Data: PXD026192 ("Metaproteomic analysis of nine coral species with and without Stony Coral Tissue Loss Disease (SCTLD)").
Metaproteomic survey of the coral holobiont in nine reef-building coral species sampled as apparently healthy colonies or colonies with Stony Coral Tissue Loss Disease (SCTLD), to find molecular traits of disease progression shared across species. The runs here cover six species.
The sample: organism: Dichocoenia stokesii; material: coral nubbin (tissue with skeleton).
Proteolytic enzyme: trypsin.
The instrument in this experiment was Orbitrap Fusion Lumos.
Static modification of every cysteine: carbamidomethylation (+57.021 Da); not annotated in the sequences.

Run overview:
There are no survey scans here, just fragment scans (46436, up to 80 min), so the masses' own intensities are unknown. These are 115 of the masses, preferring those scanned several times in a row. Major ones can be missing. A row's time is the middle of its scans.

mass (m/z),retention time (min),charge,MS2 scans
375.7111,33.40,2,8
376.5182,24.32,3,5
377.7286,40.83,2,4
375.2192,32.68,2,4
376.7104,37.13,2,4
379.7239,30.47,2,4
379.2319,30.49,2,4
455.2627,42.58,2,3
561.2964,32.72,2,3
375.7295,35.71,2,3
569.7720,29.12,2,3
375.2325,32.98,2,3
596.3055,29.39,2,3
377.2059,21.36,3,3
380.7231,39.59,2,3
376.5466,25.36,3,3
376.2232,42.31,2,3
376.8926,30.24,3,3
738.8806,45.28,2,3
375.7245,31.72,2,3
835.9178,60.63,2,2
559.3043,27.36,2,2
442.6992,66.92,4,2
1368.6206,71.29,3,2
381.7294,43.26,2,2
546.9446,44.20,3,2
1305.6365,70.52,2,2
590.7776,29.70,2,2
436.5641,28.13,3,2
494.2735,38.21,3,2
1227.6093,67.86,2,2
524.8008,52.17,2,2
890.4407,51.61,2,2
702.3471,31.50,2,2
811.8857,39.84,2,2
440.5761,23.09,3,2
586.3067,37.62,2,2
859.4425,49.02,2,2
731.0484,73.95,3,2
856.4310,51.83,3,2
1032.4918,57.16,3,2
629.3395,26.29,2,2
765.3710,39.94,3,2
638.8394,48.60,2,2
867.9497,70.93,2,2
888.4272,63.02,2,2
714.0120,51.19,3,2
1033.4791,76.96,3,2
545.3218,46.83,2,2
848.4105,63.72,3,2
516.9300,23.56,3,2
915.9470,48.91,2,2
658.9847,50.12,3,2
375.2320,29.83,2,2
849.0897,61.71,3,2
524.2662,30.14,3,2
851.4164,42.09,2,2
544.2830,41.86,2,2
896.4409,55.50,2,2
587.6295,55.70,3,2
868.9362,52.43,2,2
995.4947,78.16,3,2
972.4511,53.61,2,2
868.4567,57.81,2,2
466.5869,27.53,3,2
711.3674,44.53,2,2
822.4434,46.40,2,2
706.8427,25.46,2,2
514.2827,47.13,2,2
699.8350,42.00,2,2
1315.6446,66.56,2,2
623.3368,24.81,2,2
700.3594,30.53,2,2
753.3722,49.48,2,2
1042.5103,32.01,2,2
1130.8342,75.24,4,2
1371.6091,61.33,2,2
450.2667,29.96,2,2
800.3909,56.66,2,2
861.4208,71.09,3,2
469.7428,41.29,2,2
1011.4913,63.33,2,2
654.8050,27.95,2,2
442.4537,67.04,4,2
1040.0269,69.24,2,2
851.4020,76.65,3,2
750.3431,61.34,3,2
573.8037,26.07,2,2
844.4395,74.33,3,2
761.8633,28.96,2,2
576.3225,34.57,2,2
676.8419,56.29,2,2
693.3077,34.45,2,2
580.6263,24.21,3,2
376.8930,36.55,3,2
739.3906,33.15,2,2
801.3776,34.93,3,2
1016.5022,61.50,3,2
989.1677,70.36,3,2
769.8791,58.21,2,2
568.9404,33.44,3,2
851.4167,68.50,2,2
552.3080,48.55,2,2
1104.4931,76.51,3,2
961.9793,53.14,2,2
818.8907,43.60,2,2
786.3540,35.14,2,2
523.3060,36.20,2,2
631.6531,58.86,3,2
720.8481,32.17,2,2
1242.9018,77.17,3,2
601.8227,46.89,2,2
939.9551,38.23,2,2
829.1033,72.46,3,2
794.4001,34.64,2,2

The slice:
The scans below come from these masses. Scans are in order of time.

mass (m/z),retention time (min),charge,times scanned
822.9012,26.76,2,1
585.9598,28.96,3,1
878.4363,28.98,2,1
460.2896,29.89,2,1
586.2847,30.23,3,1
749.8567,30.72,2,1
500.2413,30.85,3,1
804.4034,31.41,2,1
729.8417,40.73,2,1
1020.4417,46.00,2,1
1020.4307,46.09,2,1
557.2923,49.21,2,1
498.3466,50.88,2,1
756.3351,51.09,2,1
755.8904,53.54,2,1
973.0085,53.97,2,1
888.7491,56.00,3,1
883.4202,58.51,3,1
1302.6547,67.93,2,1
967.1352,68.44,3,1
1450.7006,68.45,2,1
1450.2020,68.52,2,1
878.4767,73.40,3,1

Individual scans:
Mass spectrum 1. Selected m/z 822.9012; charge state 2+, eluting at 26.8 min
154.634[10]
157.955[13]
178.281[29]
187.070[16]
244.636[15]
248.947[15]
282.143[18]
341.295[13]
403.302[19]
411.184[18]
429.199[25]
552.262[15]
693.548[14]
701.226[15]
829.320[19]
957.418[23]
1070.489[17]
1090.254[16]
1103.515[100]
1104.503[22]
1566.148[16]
Peptide: no peptide assigned

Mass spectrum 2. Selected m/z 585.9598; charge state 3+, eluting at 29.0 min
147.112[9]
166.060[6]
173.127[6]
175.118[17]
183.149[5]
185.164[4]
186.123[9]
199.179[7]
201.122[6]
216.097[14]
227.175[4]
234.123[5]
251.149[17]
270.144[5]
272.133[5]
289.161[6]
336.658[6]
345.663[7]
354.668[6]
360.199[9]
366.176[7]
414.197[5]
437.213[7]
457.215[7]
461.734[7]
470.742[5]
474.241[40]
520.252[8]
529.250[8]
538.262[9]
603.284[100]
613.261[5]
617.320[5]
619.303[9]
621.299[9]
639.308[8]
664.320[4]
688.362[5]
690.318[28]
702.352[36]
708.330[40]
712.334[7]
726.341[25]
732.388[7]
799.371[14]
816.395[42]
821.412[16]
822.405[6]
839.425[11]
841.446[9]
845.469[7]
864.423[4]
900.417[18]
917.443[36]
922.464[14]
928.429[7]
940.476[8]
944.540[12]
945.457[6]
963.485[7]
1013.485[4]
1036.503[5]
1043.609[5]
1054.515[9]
Peptide: IHDATTSITNVENANR [very strong, 99%]
Assignments: y1+ at 175.12 | y2+ at 289.16 | y3+ at 360.20 | y4+ at 474.24 | y5+ at 603.28 | y6+ at 702.35 | y7+ at 816.40 | y8+ at 917.44 | b2+ at 251.15 | b3+ at 366.18 | b4+ at 437.21 | b5+ at 538.26 | b6+ at 639.31 | b7+ at 726.34 | b8+ at 839.43 | b9+ at 940.48 | b9++ at 470.74 | b10+ at 1054.52 | y2-NH3+ at 272.13 | y4-NH3+ at 457.22 | y7-NH3+ at 799.37 | y8-NH3+ at 900.42 | b5-H2O+ at 520.25 | b6-H2O+ at 621.30 | b7-H2O+ at 708.33 | b7-H2O++ at 354.67 | b8-H2O+ at 821.41 | b9-H2O+ at 922.46 | b9-H2O++ at 461.73 | b10-H2O+ at 1036.50 | internal SI-CO at 173.13 | internal SI at 201.12 | internal TN at 216.10 | internal VENA at 414.20

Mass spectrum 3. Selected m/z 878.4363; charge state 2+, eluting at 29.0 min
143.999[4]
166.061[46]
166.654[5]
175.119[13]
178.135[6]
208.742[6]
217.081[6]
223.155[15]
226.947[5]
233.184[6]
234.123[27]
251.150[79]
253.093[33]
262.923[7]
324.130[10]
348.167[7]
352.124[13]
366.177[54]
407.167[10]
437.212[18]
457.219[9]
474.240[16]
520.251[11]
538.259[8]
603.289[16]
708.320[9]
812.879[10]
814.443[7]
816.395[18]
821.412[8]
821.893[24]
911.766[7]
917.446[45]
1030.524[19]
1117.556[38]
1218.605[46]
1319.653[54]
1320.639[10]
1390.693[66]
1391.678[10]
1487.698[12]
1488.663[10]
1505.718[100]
The same neutral mass as scan 2, in a different charge state and at about the same time. Shared peaks include scan 2's b3+, b4+, b5+, y1+, y4+, y5+, y7+ and y8+.
Peptide: IHDATTSITNVENANR [very strong, 99%]
Assignments: y1+ at 175.12 | y4+ at 474.24 | y5+ at 603.29 | y7+ at 816.40 | y8+ at 917.45 | y9+ at 1030.52 | y10+ at 1117.56 | y11+ at 1218.61 | y12+ at 1319.65 | y13+ at 1390.69 | y14+ at 1505.72 | y15++ at 821.89 | b2+ at 251.15 | b3+ at 366.18 | b4+ at 437.21 | b5+ at 538.26 | y4-NH3+ at 457.22 | y14-H2O+ at 1487.70 | b3-H2O+ at 348.17 | b5-H2O+ at 520.25 | b8-H2O+ at 821.41 | a2+ at 223.16 | internal HD at 253.09 | internal HDA at 324.13

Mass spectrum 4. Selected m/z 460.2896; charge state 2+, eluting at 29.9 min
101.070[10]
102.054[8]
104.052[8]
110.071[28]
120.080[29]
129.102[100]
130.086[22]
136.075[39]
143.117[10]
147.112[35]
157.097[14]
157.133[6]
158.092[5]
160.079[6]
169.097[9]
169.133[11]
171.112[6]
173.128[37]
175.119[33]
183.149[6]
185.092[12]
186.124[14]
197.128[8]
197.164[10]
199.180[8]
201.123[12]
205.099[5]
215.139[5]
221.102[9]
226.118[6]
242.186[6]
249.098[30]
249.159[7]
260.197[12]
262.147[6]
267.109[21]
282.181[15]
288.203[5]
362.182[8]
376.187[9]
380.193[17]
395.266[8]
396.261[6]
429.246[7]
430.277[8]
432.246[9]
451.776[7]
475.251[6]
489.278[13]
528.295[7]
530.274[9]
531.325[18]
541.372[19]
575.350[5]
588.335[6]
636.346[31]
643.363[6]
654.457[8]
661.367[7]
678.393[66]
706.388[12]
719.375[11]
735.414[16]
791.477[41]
Peptide: KLFTAALR [strong, 95%]
Assignments: y1+ at 175.12 | y2+ at 288.20 | y4+ at 430.28 | y5+ at 531.33 | y6+ at 678.39 | y7+ at 791.48 | b2+ at 242.19 | y1-NH3+ at 158.09 | y6-NH3+ at 661.37 | precursor-NH3++ at 451.78 | immonium F at 120.08

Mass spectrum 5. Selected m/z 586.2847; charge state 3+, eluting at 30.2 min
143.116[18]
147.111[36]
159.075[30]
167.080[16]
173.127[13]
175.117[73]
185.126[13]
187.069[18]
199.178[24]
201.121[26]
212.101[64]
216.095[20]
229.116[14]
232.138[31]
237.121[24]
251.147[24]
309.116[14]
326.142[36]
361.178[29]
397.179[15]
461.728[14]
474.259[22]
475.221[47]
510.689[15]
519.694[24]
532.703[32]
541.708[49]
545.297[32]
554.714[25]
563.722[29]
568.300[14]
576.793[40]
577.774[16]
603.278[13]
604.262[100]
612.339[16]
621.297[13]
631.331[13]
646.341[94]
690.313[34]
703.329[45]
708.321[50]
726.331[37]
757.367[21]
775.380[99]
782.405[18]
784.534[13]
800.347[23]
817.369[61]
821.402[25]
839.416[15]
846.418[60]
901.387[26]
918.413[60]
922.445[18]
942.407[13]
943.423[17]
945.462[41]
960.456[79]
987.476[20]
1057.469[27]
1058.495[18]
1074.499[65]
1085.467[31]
Compared with scan 3, this peptide measures about 0.97 Da heavier. Shared peaks include scan 3's b2+ and y1+. Moved by the same mass: scan 3's y4+ to 475.22, y5+ to 604.26, y7+ to 817.37, y8+ to 918.41.
Peptide: IHDATTSITNVENAN(deam)R [strong, 95%]
Assignments: y1+ at 175.12 | y3+ at 361.18 | y4+ at 475.22 | y5+ at 604.26 | y6+ at 703.33 | y7+ at 817.37 | y8+ at 918.41 | b2+ at 251.15 | b7+ at 726.33 | b8+ at 839.42 | y7-NH3+ at 800.35 | y8-NH3+ at 901.39 | b6-H2O+ at 621.30 | b7-H2O+ at 708.32 | b8-H2O+ at 821.40 | b9-H2O+ at 922.45 | b9-H2O++ at 461.73 | b13-NH3++ at 690.31

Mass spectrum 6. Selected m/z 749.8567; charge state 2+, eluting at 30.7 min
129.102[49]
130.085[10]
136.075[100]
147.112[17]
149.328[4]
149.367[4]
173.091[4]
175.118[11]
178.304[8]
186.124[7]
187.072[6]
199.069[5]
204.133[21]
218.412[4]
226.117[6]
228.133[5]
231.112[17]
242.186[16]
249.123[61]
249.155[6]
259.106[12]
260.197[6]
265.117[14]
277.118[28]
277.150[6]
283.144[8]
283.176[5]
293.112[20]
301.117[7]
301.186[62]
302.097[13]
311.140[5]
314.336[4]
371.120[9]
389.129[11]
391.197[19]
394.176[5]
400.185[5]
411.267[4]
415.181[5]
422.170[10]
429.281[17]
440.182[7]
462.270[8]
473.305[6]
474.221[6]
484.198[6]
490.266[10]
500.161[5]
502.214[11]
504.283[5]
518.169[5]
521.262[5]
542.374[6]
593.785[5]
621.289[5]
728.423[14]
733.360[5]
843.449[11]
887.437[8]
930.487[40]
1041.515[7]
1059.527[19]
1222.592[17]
Peptide: EFYESDGELKPGK [very strong, 99%]
Assignments: y1+ at 147.11 | y2+ at 204.13 | y3+ at 301.19 | y4+ at 429.28 | y7+ at 728.42 | y8+ at 843.45 | y9+ at 930.49 | y10+ at 1059.53 | y11+ at 1222.59 | b2+ at 277.12 | b3+ at 440.18 | y1-H2O+ at 129.10 | y1-NH3+ at 130.09 | y2-H2O+ at 186.12 | y3-H2O+ at 283.18 | y4-H2O+ at 411.27 | y10-H2O+ at 1041.52 | y10-H2O++ at 521.26 | b2-H2O+ at 259.11 | b3-H2O+ at 422.17 | a2+ at 249.12 | internal GE at 187.07 | internal LK at 242.19 | internal YE-CO at 265.12 | internal FY-CO at 283.14 | internal YE at 293.11 | internal DGE at 302.10 | internal FY at 311.14 | internal ESDG at 389.13 | internal DGEL at 415.18 | immonium Y at 136.08

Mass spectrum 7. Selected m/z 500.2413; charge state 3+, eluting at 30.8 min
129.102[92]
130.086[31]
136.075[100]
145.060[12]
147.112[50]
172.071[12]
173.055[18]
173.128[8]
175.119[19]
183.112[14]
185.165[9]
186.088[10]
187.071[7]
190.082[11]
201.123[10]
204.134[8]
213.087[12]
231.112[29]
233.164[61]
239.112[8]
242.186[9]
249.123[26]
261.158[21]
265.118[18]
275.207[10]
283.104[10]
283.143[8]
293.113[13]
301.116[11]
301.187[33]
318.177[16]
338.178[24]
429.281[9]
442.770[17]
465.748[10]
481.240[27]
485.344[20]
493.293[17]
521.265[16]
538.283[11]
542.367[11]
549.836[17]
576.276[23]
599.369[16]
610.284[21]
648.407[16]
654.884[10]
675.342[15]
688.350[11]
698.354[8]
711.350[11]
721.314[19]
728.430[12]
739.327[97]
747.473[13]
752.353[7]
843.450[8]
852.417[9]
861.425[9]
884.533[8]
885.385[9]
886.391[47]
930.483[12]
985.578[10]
Same neutral mass as scan 6, at another charge and at about the same time. Shared peaks include scan 6's y1+, y2+, y3+, y4+, y7+, y8+ and y9+.
Peptide: EFYESDGELKPGK [very strong, 99%]
Assignments: y1+ at 147.11 | y2+ at 204.13 | y3+ at 301.19 | y4+ at 429.28 | y5+ at 542.37 | y7+ at 728.43 | y8+ at 843.45 | y9+ at 930.48 | y9++ at 465.75 | y1-H2O+ at 129.10 | y1-NH3+ at 130.09 | y10-H2O++ at 521.27 | a2+ at 249.12 | immonium Y at 136.08

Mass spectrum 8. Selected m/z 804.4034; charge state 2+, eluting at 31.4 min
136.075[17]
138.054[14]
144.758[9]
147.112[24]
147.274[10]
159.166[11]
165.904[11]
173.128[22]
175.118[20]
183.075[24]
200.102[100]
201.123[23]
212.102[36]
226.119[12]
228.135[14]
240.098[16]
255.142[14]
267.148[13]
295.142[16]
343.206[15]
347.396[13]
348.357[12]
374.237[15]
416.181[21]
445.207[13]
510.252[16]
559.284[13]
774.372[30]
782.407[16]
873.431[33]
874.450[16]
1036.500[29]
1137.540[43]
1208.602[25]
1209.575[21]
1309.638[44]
Peptide: AQVTATYVTNSEAPR [very strong, 99%]
Assignments: y1+ at 175.12 | y3+ at 343.21 | y5+ at 559.28 | y7+ at 774.37 | y8+ at 873.43 | y9+ at 1036.50 | y10+ at 1137.54 | y11+ at 1208.60 | y12+ at 1309.64 | b2+ at 200.10 | y2-NH3+ at 255.14 | y9-NH3++ at 510.25 | b2-NH3+ at 183.08 | internal VT-CO at 173.13 | internal VT at 201.12 | internal QV at 228.14 | immonium Y at 136.08

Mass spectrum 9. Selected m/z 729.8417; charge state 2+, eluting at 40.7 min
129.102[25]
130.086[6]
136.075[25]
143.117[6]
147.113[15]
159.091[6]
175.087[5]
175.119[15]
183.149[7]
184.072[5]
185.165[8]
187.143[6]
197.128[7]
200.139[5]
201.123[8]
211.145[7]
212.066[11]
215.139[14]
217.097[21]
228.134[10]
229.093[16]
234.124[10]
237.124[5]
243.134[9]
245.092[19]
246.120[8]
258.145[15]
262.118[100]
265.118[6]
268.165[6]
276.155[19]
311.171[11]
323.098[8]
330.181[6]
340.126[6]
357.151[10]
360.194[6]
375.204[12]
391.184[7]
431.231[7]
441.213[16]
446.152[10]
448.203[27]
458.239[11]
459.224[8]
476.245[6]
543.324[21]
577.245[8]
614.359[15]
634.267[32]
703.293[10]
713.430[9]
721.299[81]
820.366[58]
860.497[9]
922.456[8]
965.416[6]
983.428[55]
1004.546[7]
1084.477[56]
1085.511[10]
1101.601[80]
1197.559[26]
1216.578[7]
Peptide: FNLTYVSGEGDEK [very strong, 99%]
Assignments: y1+ at 147.11 | y2+ at 276.16 | y3+ at 391.18 | y4+ at 448.20 | y5+ at 577.25 | y6+ at 634.27 | y7+ at 721.30 | y8+ at 820.37 | y9+ at 983.43 | y10+ at 1084.48 | y11+ at 1197.56 | b2+ at 262.12 | b3+ at 375.20 | b4+ at 476.25 | y1-H2O+ at 129.10 | y1-NH3+ at 130.09 | y2-H2O+ at 258.15 | y7-H2O+ at 703.29 | y9-H2O+ at 965.42 | b2-NH3+ at 245.09 | b4-H2O+ at 458.24 | b4-NH3+ at 459.22 | a2+ at 234.12 | internal LT-CO at 187.14 | internal LT-H2O at 197.13 | internal NL-CO at 200.14 | internal LT at 215.14 | internal NL at 228.13 | internal TY-CO at 237.12 | internal TY at 265.12 | immonium Y at 136.08

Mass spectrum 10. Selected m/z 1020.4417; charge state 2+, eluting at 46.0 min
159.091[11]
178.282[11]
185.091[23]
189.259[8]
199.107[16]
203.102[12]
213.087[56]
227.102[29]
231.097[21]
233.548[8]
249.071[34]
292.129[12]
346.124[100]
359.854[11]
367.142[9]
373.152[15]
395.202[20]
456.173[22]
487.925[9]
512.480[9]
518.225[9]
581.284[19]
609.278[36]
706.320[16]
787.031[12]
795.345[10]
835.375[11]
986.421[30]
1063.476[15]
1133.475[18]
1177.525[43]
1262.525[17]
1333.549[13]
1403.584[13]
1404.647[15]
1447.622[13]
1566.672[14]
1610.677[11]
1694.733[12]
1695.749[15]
Peptide: GEWVHPEIDNPEYQPDD [strong, 90%]
Assignments: y2+ at 249.07 | y3+ at 346.12 | b3+ at 373.15 | b5+ at 609.28 | b6+ at 706.32 | b7+ at 835.38 | b9+ at 1063.48 | b10+ at 1177.53 | b13+ at 1566.67 | b14+ at 1694.73 | y4-H2O+ at 456.17 | a5+ at 581.28 | internal PD-CO at 185.09 | internal PE-CO at 199.11 | internal PD at 213.09 | internal PE at 227.10 | internal YQ at 292.13 | internal PEYQ at 518.23 | immonium W at 159.09 | b14+ iso1 at 1695.75

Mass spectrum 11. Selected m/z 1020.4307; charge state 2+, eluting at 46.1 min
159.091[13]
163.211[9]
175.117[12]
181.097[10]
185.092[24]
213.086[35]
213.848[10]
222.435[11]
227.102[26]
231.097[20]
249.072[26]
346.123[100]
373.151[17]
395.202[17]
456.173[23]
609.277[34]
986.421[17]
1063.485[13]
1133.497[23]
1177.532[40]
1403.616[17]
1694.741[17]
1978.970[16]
The same precursor as scan 10 and at about the same time. The peaks in common include that scan's b3+, b5+, b9+, b10+, b14+, y2+ and y3+.
Peptide: GEWVHPEIDNPEYQPDD [strong, 90%]
Assignments: y2+ at 249.07 | y3+ at 346.12 | b3+ at 373.15 | b5+ at 609.28 | b9+ at 1063.49 | b10+ at 1177.53 | b12+ at 1403.62 | b14+ at 1694.74 | y4-H2O+ at 456.17 | internal PD-CO at 185.09 | internal PD at 213.09 | internal PE at 227.10 | immonium W at 159.09

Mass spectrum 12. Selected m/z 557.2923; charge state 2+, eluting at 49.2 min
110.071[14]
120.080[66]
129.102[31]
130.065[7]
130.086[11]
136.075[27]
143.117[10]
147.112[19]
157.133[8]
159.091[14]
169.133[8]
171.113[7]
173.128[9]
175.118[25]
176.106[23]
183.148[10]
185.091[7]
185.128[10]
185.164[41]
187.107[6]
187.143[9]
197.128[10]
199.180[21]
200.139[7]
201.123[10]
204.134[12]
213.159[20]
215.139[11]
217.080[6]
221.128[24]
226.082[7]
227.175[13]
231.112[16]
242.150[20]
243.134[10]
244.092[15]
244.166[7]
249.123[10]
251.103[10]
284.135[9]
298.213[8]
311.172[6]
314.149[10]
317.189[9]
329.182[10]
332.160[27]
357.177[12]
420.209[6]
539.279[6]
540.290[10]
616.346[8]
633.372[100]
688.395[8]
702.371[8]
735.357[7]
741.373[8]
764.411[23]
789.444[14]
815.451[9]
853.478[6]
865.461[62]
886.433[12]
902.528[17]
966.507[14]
Peptide: FTTMPFTLR [very strong, 99%]
Assignments: y1+ at 175.12 | y5+ at 633.37 | y5++ at 317.19 | y6+ at 764.41 | y7+ at 865.46 | y8+ at 966.51 | b2+ at 249.12 | y5-NH3+ at 616.35 | b2-H2O+ at 231.11 | b3-H2O+ at 332.16 | a2+ at 221.13 | immonium F at 120.08

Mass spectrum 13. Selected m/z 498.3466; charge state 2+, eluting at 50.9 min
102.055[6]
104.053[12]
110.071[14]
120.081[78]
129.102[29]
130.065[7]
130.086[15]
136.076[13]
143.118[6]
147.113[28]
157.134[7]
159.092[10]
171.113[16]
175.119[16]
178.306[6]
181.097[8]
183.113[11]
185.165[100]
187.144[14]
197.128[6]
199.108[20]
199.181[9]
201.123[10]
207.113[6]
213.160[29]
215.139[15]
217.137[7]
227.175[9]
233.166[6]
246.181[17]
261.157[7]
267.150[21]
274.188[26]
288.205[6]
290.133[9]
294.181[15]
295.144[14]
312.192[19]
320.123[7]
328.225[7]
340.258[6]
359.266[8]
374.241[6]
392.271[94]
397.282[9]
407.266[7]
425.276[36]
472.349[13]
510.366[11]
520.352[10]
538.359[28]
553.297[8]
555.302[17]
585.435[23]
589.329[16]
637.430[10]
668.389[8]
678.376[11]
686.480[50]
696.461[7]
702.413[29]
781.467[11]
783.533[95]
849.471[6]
Peptide: VLPTILLVK [very strong, 98%]
Assignments: y1+ at 147.11 | y2+ at 246.18 | y3+ at 359.27 | y4+ at 472.35 | y5+ at 585.44 | y6+ at 686.48 | y7+ at 783.53 | y7++ at 392.27 | b2+ at 213.16 | b6+ at 637.43 | y1-H2O+ at 129.10 | y1-NH3+ at 130.09 | a2+ at 185.17 | internal PT-CO at 171.11 | internal PT-H2O at 181.10 | internal TI-CO at 187.14 | internal TI-H2O at 197.13 | internal PT at 199.11 | internal IL-CO at 199.18 | internal TI at 215.14 | internal IL at 227.18 | internal LPT-H2O at 294.18 | internal LPT at 312.19 | internal TIL at 328.23 | internal ILL at 340.26 | internal LPTI at 425.28 | internal PTILL at 538.36

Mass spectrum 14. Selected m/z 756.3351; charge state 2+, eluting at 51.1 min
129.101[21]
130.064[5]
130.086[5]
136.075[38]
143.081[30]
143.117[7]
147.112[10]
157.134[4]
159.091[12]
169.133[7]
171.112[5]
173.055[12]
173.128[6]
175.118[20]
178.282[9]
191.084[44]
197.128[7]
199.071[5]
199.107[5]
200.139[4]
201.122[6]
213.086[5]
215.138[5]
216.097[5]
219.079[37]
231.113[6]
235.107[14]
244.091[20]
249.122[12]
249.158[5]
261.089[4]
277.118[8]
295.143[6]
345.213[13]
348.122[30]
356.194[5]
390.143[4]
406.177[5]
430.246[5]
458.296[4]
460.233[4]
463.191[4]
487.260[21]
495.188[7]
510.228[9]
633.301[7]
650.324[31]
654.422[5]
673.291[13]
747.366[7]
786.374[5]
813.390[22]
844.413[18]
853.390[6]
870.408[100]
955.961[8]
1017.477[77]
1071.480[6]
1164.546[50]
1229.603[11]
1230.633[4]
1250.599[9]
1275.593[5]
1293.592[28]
Peptide: SMEFFGYYGGPTR [very strong, 99%]
Assignments: y1+ at 175.12 | y4+ at 430.25 | y5+ at 487.26 | y6+ at 650.32 | y7+ at 813.39 | y8+ at 870.41 | y9+ at 1017.48 | y10+ at 1164.55 | y11+ at 1293.59 | b2+ at 219.08 | b3+ at 348.12 | b4+ at 495.19 | y3-NH3+ at 356.19 | y6-NH3+ at 633.30 | y8-NH3+ at 853.39 | y11-H2O+ at 1275.59 | a2+ at 191.08 | internal PT-CO at 171.11 | internal PT at 199.11 | internal EF-CO at 249.12 | internal ME at 261.09 | internal EF at 277.12 | internal FF at 295.14 | immonium Y at 136.08

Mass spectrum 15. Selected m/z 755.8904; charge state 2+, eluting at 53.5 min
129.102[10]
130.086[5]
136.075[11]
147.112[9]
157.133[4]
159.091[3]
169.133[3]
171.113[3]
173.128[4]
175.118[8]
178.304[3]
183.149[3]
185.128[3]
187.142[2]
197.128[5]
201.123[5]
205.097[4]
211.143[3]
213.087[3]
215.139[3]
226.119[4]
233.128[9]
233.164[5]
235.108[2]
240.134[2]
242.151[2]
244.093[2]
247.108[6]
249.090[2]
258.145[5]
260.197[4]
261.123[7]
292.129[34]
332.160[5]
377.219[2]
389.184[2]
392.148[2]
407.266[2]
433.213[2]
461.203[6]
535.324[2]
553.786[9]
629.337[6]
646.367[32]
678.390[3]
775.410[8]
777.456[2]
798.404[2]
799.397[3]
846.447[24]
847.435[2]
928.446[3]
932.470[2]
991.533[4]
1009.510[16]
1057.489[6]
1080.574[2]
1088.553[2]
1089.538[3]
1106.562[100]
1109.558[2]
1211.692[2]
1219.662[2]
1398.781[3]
Peptide: SGFLPYAEPVFQR [very strong, 99%]
Assignments: y1+ at 175.12 | y5+ at 646.37 | y6+ at 775.41 | y7+ at 846.45 | y8+ at 1009.51 | y9+ at 1106.56 | y9++ at 553.79 | b3+ at 292.13 | y5-NH3+ at 629.34 | y9-H2O+ at 1088.55 | y9-NH3+ at 1089.54 | internal PV-CO at 169.13 | internal LP-CO at 183.15 | internal PV at 197.13 | internal GF at 205.10 | internal LP at 211.14 | internal PY-CO at 233.13 | internal YA at 235.11 | internal PY at 261.12 | internal PYA at 332.16 | internal PYAE at 461.20 | immonium Y at 136.08

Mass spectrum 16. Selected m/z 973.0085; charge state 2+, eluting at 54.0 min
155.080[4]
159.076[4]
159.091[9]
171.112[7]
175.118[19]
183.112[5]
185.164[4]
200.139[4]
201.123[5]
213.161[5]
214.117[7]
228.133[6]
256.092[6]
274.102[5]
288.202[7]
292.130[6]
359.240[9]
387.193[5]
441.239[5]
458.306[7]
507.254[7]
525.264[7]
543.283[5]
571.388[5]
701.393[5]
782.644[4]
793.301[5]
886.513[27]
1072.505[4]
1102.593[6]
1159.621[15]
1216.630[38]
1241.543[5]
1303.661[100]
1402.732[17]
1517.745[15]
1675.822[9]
Peptide: VGLGTDVSGGESPSMLVAIR [very strong, 99%]
Assignments: y1+ at 175.12 | y2+ at 288.20 | y3+ at 359.24 | y4+ at 458.31 | y5+ at 571.39 | y8+ at 886.51 | y10+ at 1102.59 | y11+ at 1159.62 | y12+ at 1216.63 | y13+ at 1303.66 | y14+ at 1402.73 | y15+ at 1517.75 | y17+ at 1675.82 | b6-H2O+ at 525.26 | internal GT at 159.08 | internal GL at 171.11 | internal LV-CO at 185.16 | internal LV at 213.16 | internal GLG at 228.13 | internal GTD-H2O at 256.09 | internal GTD at 274.10

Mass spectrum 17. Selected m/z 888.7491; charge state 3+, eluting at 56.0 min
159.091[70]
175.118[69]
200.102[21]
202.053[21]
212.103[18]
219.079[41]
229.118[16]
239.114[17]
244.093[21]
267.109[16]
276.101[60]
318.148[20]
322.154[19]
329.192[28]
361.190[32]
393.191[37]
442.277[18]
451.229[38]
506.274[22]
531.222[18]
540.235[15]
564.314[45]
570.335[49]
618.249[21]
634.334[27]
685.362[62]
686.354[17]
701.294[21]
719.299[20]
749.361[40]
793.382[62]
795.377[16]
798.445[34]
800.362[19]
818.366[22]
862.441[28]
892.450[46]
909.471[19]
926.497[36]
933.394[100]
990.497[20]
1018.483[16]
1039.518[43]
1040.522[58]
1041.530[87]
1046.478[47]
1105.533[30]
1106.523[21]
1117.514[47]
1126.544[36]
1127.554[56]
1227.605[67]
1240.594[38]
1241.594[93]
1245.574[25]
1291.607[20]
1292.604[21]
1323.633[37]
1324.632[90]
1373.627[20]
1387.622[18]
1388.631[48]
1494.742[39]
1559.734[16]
Peptide: YTEHSTVDLAQQWDQLDQLAM(ox)R [very strong, 99%]
Assignments: y1+ at 175.12 | y2+ at 322.15 | y3+ at 393.19 | y4+ at 506.27 | y5+ at 634.33 | y6+ at 749.36 | y7+ at 862.44 | y8+ at 990.50 | y9+ at 1105.53 | y10+ at 1291.61 | b4+ at 531.22 | b5+ at 618.25 | b6+ at 719.30 | b7+ at 818.37 | b8+ at 933.39 | b9+ at 1046.48 | b10+ at 1117.51 | b11+ at 1245.57 | b12+ at 1373.63 | y3-CH4SO+ at 329.19 | y4-CH4SO+ at 442.28 | y5-CH4SO+ at 570.34 | y6-CH4SO+ at 685.36 | y7-CH4SO+ at 798.45 | y9-CH4SO+ at 1041.53 | y10-CH4SO+ at 1227.61 | b6-H2O+ at 701.29 | b7-H2O+ at 800.36 | a9+ at 1018.48 | immonium W at 159.09 | y10+ iso1 at 1292.60

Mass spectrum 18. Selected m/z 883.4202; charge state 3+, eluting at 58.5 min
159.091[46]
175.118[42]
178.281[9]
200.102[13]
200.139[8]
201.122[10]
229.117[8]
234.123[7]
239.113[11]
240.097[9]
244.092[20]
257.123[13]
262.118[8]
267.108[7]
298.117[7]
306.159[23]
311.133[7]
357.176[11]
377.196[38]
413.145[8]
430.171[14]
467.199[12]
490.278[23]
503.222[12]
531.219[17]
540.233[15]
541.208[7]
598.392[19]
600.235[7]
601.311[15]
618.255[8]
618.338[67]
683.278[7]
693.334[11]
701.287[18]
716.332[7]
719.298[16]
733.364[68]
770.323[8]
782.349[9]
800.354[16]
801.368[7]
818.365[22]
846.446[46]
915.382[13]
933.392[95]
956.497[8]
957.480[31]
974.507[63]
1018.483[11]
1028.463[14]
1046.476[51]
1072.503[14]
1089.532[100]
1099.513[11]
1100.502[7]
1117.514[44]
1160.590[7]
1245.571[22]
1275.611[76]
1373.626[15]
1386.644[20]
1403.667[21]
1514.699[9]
Against scan 17, the neutral mass is about 15.99 Da lighter. The peaks in common include that scan's b6+, b7+, b8+, b9+, b10+, b11+, b12+ and y1+. Shifted by that mass: that scan's y2+ to 306.16, y3+ to 377.20, y4+ to 490.28, y5+ to 618.34, y6+ to 733.36.
Peptide: YTEHSTVDLAQQWDQLDQLAMR [very strong, 99%]
Assignments: y1+ at 175.12 | y2+ at 306.16 | y3+ at 377.20 | y4+ at 490.28 | y5+ at 618.34 | y6+ at 733.36 | y7+ at 846.45 | y8+ at 974.51 | y9+ at 1089.53 | y10+ at 1275.61 | y11+ at 1403.67 | b4+ at 531.22 | b5+ at 618.26 | b6+ at 719.30 | b7+ at 818.37 | b8+ at 933.39 | b8++ at 467.20 | b9+ at 1046.48 | b10+ at 1117.51 | b11+ at 1245.57 | b12+ at 1373.63 | y5-NH3+ at 601.31 | y6-NH3+ at 716.33 | y8-H2O+ at 956.50 | y8-NH3+ at 957.48 | y9-NH3+ at 1072.50 | y11-NH3+ at 1386.64 | y11-H2O++ at 693.33 | y12-NH3+ at 1514.70 | b5-H2O+ at 600.24 | b6-H2O+ at 701.29 | b7-H2O+ at 800.35 | b8-H2O+ at 915.38 | b9-H2O+ at 1028.46 | a4+ at 503.22 | a9+ at 1018.48 | internal AQ at 200.10 | internal TV at 201.12 | internal DL at 229.12 | internal EH-CO at 239.11 | internal DQ at 244.09 | internal QQ at 257.12 | internal EH at 267.11 | internal DQL at 357.18 | internal QWD at 430.17 | immonium W at 159.09

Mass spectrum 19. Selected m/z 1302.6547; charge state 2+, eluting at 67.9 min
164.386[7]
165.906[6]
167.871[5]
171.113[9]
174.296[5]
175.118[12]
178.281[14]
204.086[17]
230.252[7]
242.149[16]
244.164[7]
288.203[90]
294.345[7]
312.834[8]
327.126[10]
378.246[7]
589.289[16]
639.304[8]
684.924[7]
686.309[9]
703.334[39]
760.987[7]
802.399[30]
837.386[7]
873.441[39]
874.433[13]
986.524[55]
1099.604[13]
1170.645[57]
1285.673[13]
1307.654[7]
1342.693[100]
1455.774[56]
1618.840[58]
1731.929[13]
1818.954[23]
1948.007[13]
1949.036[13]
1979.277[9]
Peptide: GLAADQTESLYIGDAILAVNGEDLR [strong, 90%]
Assignments: y1+ at 175.12 | y2+ at 288.20 | y5+ at 589.29 | y6+ at 703.33 | y7+ at 802.40 | y8+ at 873.44 | y9+ at 986.52 | y10+ at 1099.60 | y11+ at 1170.65 | y12+ at 1285.67 | y13+ at 1342.69 | y14+ at 1455.77 | y15+ at 1618.84 | y16+ at 1731.93 | y17+ at 1818.95 | y18+ at 1948.01 | b2+ at 171.11 | b3+ at 242.15 | y6-NH3+ at 686.31 | b7-H2O+ at 639.30

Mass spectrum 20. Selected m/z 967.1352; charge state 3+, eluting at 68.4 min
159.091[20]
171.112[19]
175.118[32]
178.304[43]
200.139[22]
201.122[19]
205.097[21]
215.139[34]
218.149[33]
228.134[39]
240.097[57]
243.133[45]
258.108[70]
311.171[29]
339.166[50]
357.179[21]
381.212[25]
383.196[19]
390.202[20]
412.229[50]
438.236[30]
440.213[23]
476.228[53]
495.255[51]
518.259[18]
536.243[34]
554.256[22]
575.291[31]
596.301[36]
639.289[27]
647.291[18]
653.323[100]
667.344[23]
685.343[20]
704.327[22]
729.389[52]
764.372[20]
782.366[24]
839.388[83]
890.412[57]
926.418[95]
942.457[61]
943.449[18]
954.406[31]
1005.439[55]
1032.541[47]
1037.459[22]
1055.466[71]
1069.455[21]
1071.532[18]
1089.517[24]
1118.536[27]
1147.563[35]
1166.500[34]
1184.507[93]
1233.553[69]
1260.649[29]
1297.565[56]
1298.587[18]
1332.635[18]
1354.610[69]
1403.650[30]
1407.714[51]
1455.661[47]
Peptide: EQVQSLGAEFLEITGIEESGEGTGGYAK [very strong, 99%]
Assignments: y2+ at 218.15 | y3+ at 381.21 | y4+ at 438.24 | y5+ at 495.26 | y6+ at 596.30 | y7+ at 653.32 | y8+ at 782.37 | y9+ at 839.39 | y10+ at 926.42 | y11+ at 1055.47 | y12+ at 1184.51 | y14+ at 1354.61 | y15+ at 1455.66 | b2+ at 258.11 | b3+ at 357.18 | b6+ at 685.34 | b9+ at 942.46 | b10+ at 1089.52 | y2-H2O+ at 200.14 | y2-NH3+ at 201.12 | y11-H2O+ at 1037.46 | y12-H2O+ at 1166.50 | b2-H2O+ at 240.10 | b3-H2O+ at 339.17 | b5-H2O+ at 554.26 | b6-H2O+ at 667.34 | internal LG at 171.11 | internal IT at 215.14 | internal QV at 228.13 | internal LE at 243.13 | internal EFL at 390.20

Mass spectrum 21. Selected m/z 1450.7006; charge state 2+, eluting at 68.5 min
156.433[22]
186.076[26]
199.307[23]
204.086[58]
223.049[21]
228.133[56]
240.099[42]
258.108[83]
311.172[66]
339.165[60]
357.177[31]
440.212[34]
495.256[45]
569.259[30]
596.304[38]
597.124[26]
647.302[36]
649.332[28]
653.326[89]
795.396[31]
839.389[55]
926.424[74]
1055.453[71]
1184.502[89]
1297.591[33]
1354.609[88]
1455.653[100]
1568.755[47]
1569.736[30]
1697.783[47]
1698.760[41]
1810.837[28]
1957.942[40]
Peptide: EQVQSLGAEFLEITGIEESGEGTGGYAK at M+1 [very strong, 99%]
Assignments: y5+ at 495.26 | y6+ at 596.30 | y7+ at 653.33 | y9+ at 839.39 | y10+ at 926.42 | y11+ at 1055.45 | y12+ at 1184.50 | y13+ at 1297.59 | y14+ at 1354.61 | y15+ at 1455.65 | y16+ at 1568.76 | y17+ at 1697.78 | y19+ at 1957.94 | b2+ at 258.11 | b3+ at 357.18 | b2-H2O+ at 240.10 | b3-H2O+ at 339.17 | b8-H2O+ at 795.40 | internal QV at 228.13

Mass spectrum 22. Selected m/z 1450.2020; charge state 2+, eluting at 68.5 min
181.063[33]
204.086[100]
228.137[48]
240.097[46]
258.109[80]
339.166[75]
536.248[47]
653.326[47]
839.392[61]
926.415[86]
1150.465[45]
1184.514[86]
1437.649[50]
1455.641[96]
Same neutral mass as scan 20, in a different charge state and at about the same time. Recurring here: scan 20's b2+, y7+, y9+, y10+, y12+ and y15+.
Peptide: EQVQSLGAEFLEITGIEESGEGTGGYAK [weak, 60%]; or something unlisted [weak, 40%]
Assignments: y7+ at 653.33 | y9+ at 839.39 | y10+ at 926.42 | y12+ at 1184.51 | y15+ at 1455.64 | b2+ at 258.11 | y15-H2O+ at 1437.65 | b2-H2O+ at 240.10 | b3-H2O+ at 339.17 | internal QV at 228.14

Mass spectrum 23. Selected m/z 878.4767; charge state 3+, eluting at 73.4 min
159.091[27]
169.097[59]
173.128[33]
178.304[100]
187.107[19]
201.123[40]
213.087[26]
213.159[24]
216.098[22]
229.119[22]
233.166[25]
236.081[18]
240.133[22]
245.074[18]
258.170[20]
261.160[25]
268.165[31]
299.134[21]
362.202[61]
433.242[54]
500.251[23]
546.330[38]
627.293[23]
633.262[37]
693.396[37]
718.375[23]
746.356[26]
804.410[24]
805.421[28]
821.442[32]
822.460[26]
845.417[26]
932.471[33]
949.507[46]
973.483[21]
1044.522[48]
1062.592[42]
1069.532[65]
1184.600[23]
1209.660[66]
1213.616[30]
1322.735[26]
Peptide: ISSETDLVQAPAVLFLQQFLASQK [very strong, 99%]
Assignments: y3+ at 362.20 | y4+ at 433.24 | y5+ at 546.33 | y6+ at 693.40 | y7+ at 821.44 | y8+ at 949.51 | y9+ at 1062.59 | y10+ at 1209.66 | y11+ at 1322.74 | b2+ at 201.12 | b6+ at 633.26 | b7+ at 746.36 | b8+ at 845.42 | b9+ at 973.48 | b10+ at 1044.52 | y7-NH3+ at 804.41 | y8-NH3+ at 932.47 | y15-NH3++ at 822.46 | a2+ at 173.13 | internal AP at 169.10 | internal LV at 213.16 | internal SQ at 216.10 | internal DL at 229.12 | internal LF-CO at 233.17 | internal APA at 240.13 | internal LF at 261.16 | internal PAV at 268.17

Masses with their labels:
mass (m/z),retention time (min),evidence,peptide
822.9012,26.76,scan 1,not assigned
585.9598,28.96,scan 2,IHDATTSITNVENANR
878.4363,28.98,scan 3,IHDATTSITNVENANR
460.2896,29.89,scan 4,KLFTAALR
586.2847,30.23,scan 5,IHDATTSITNVENAN(deam)R
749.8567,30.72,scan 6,EFYESDGELKPGK
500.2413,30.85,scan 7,EFYESDGELKPGK
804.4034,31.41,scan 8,AQVTATYVTNSEAPR
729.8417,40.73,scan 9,FNLTYVSGEGDEK
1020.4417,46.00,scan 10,GEWVHPEIDNPEYQPDD
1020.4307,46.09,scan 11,GEWVHPEIDNPEYQPDD
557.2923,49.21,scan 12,FTTMPFTLR
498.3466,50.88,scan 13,VLPTILLVK
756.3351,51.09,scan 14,SMEFFGYYGGPTR
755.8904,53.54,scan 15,SGFLPYAEPVFQR
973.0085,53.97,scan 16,VGLGTDVSGGESPSMLVAIR
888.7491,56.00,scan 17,YTEHSTVDLAQQWDQLDQLAM(ox)R
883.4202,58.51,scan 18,YTEHSTVDLAQQWDQLDQLAMR
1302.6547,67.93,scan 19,GLAADQTESLYIGDAILAVNGEDLR
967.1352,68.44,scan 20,EQVQSLGAEFLEITGIEESGEGTGGYAK
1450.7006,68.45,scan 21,EQVQSLGAEFLEITGIEESGEGTGGYAK at M+1
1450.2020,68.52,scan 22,EQVQSLGAEFLEITGIEESGEGTGGYAK (uncertain)
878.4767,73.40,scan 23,ISSETDLVQAPAVLFLQQFLASQK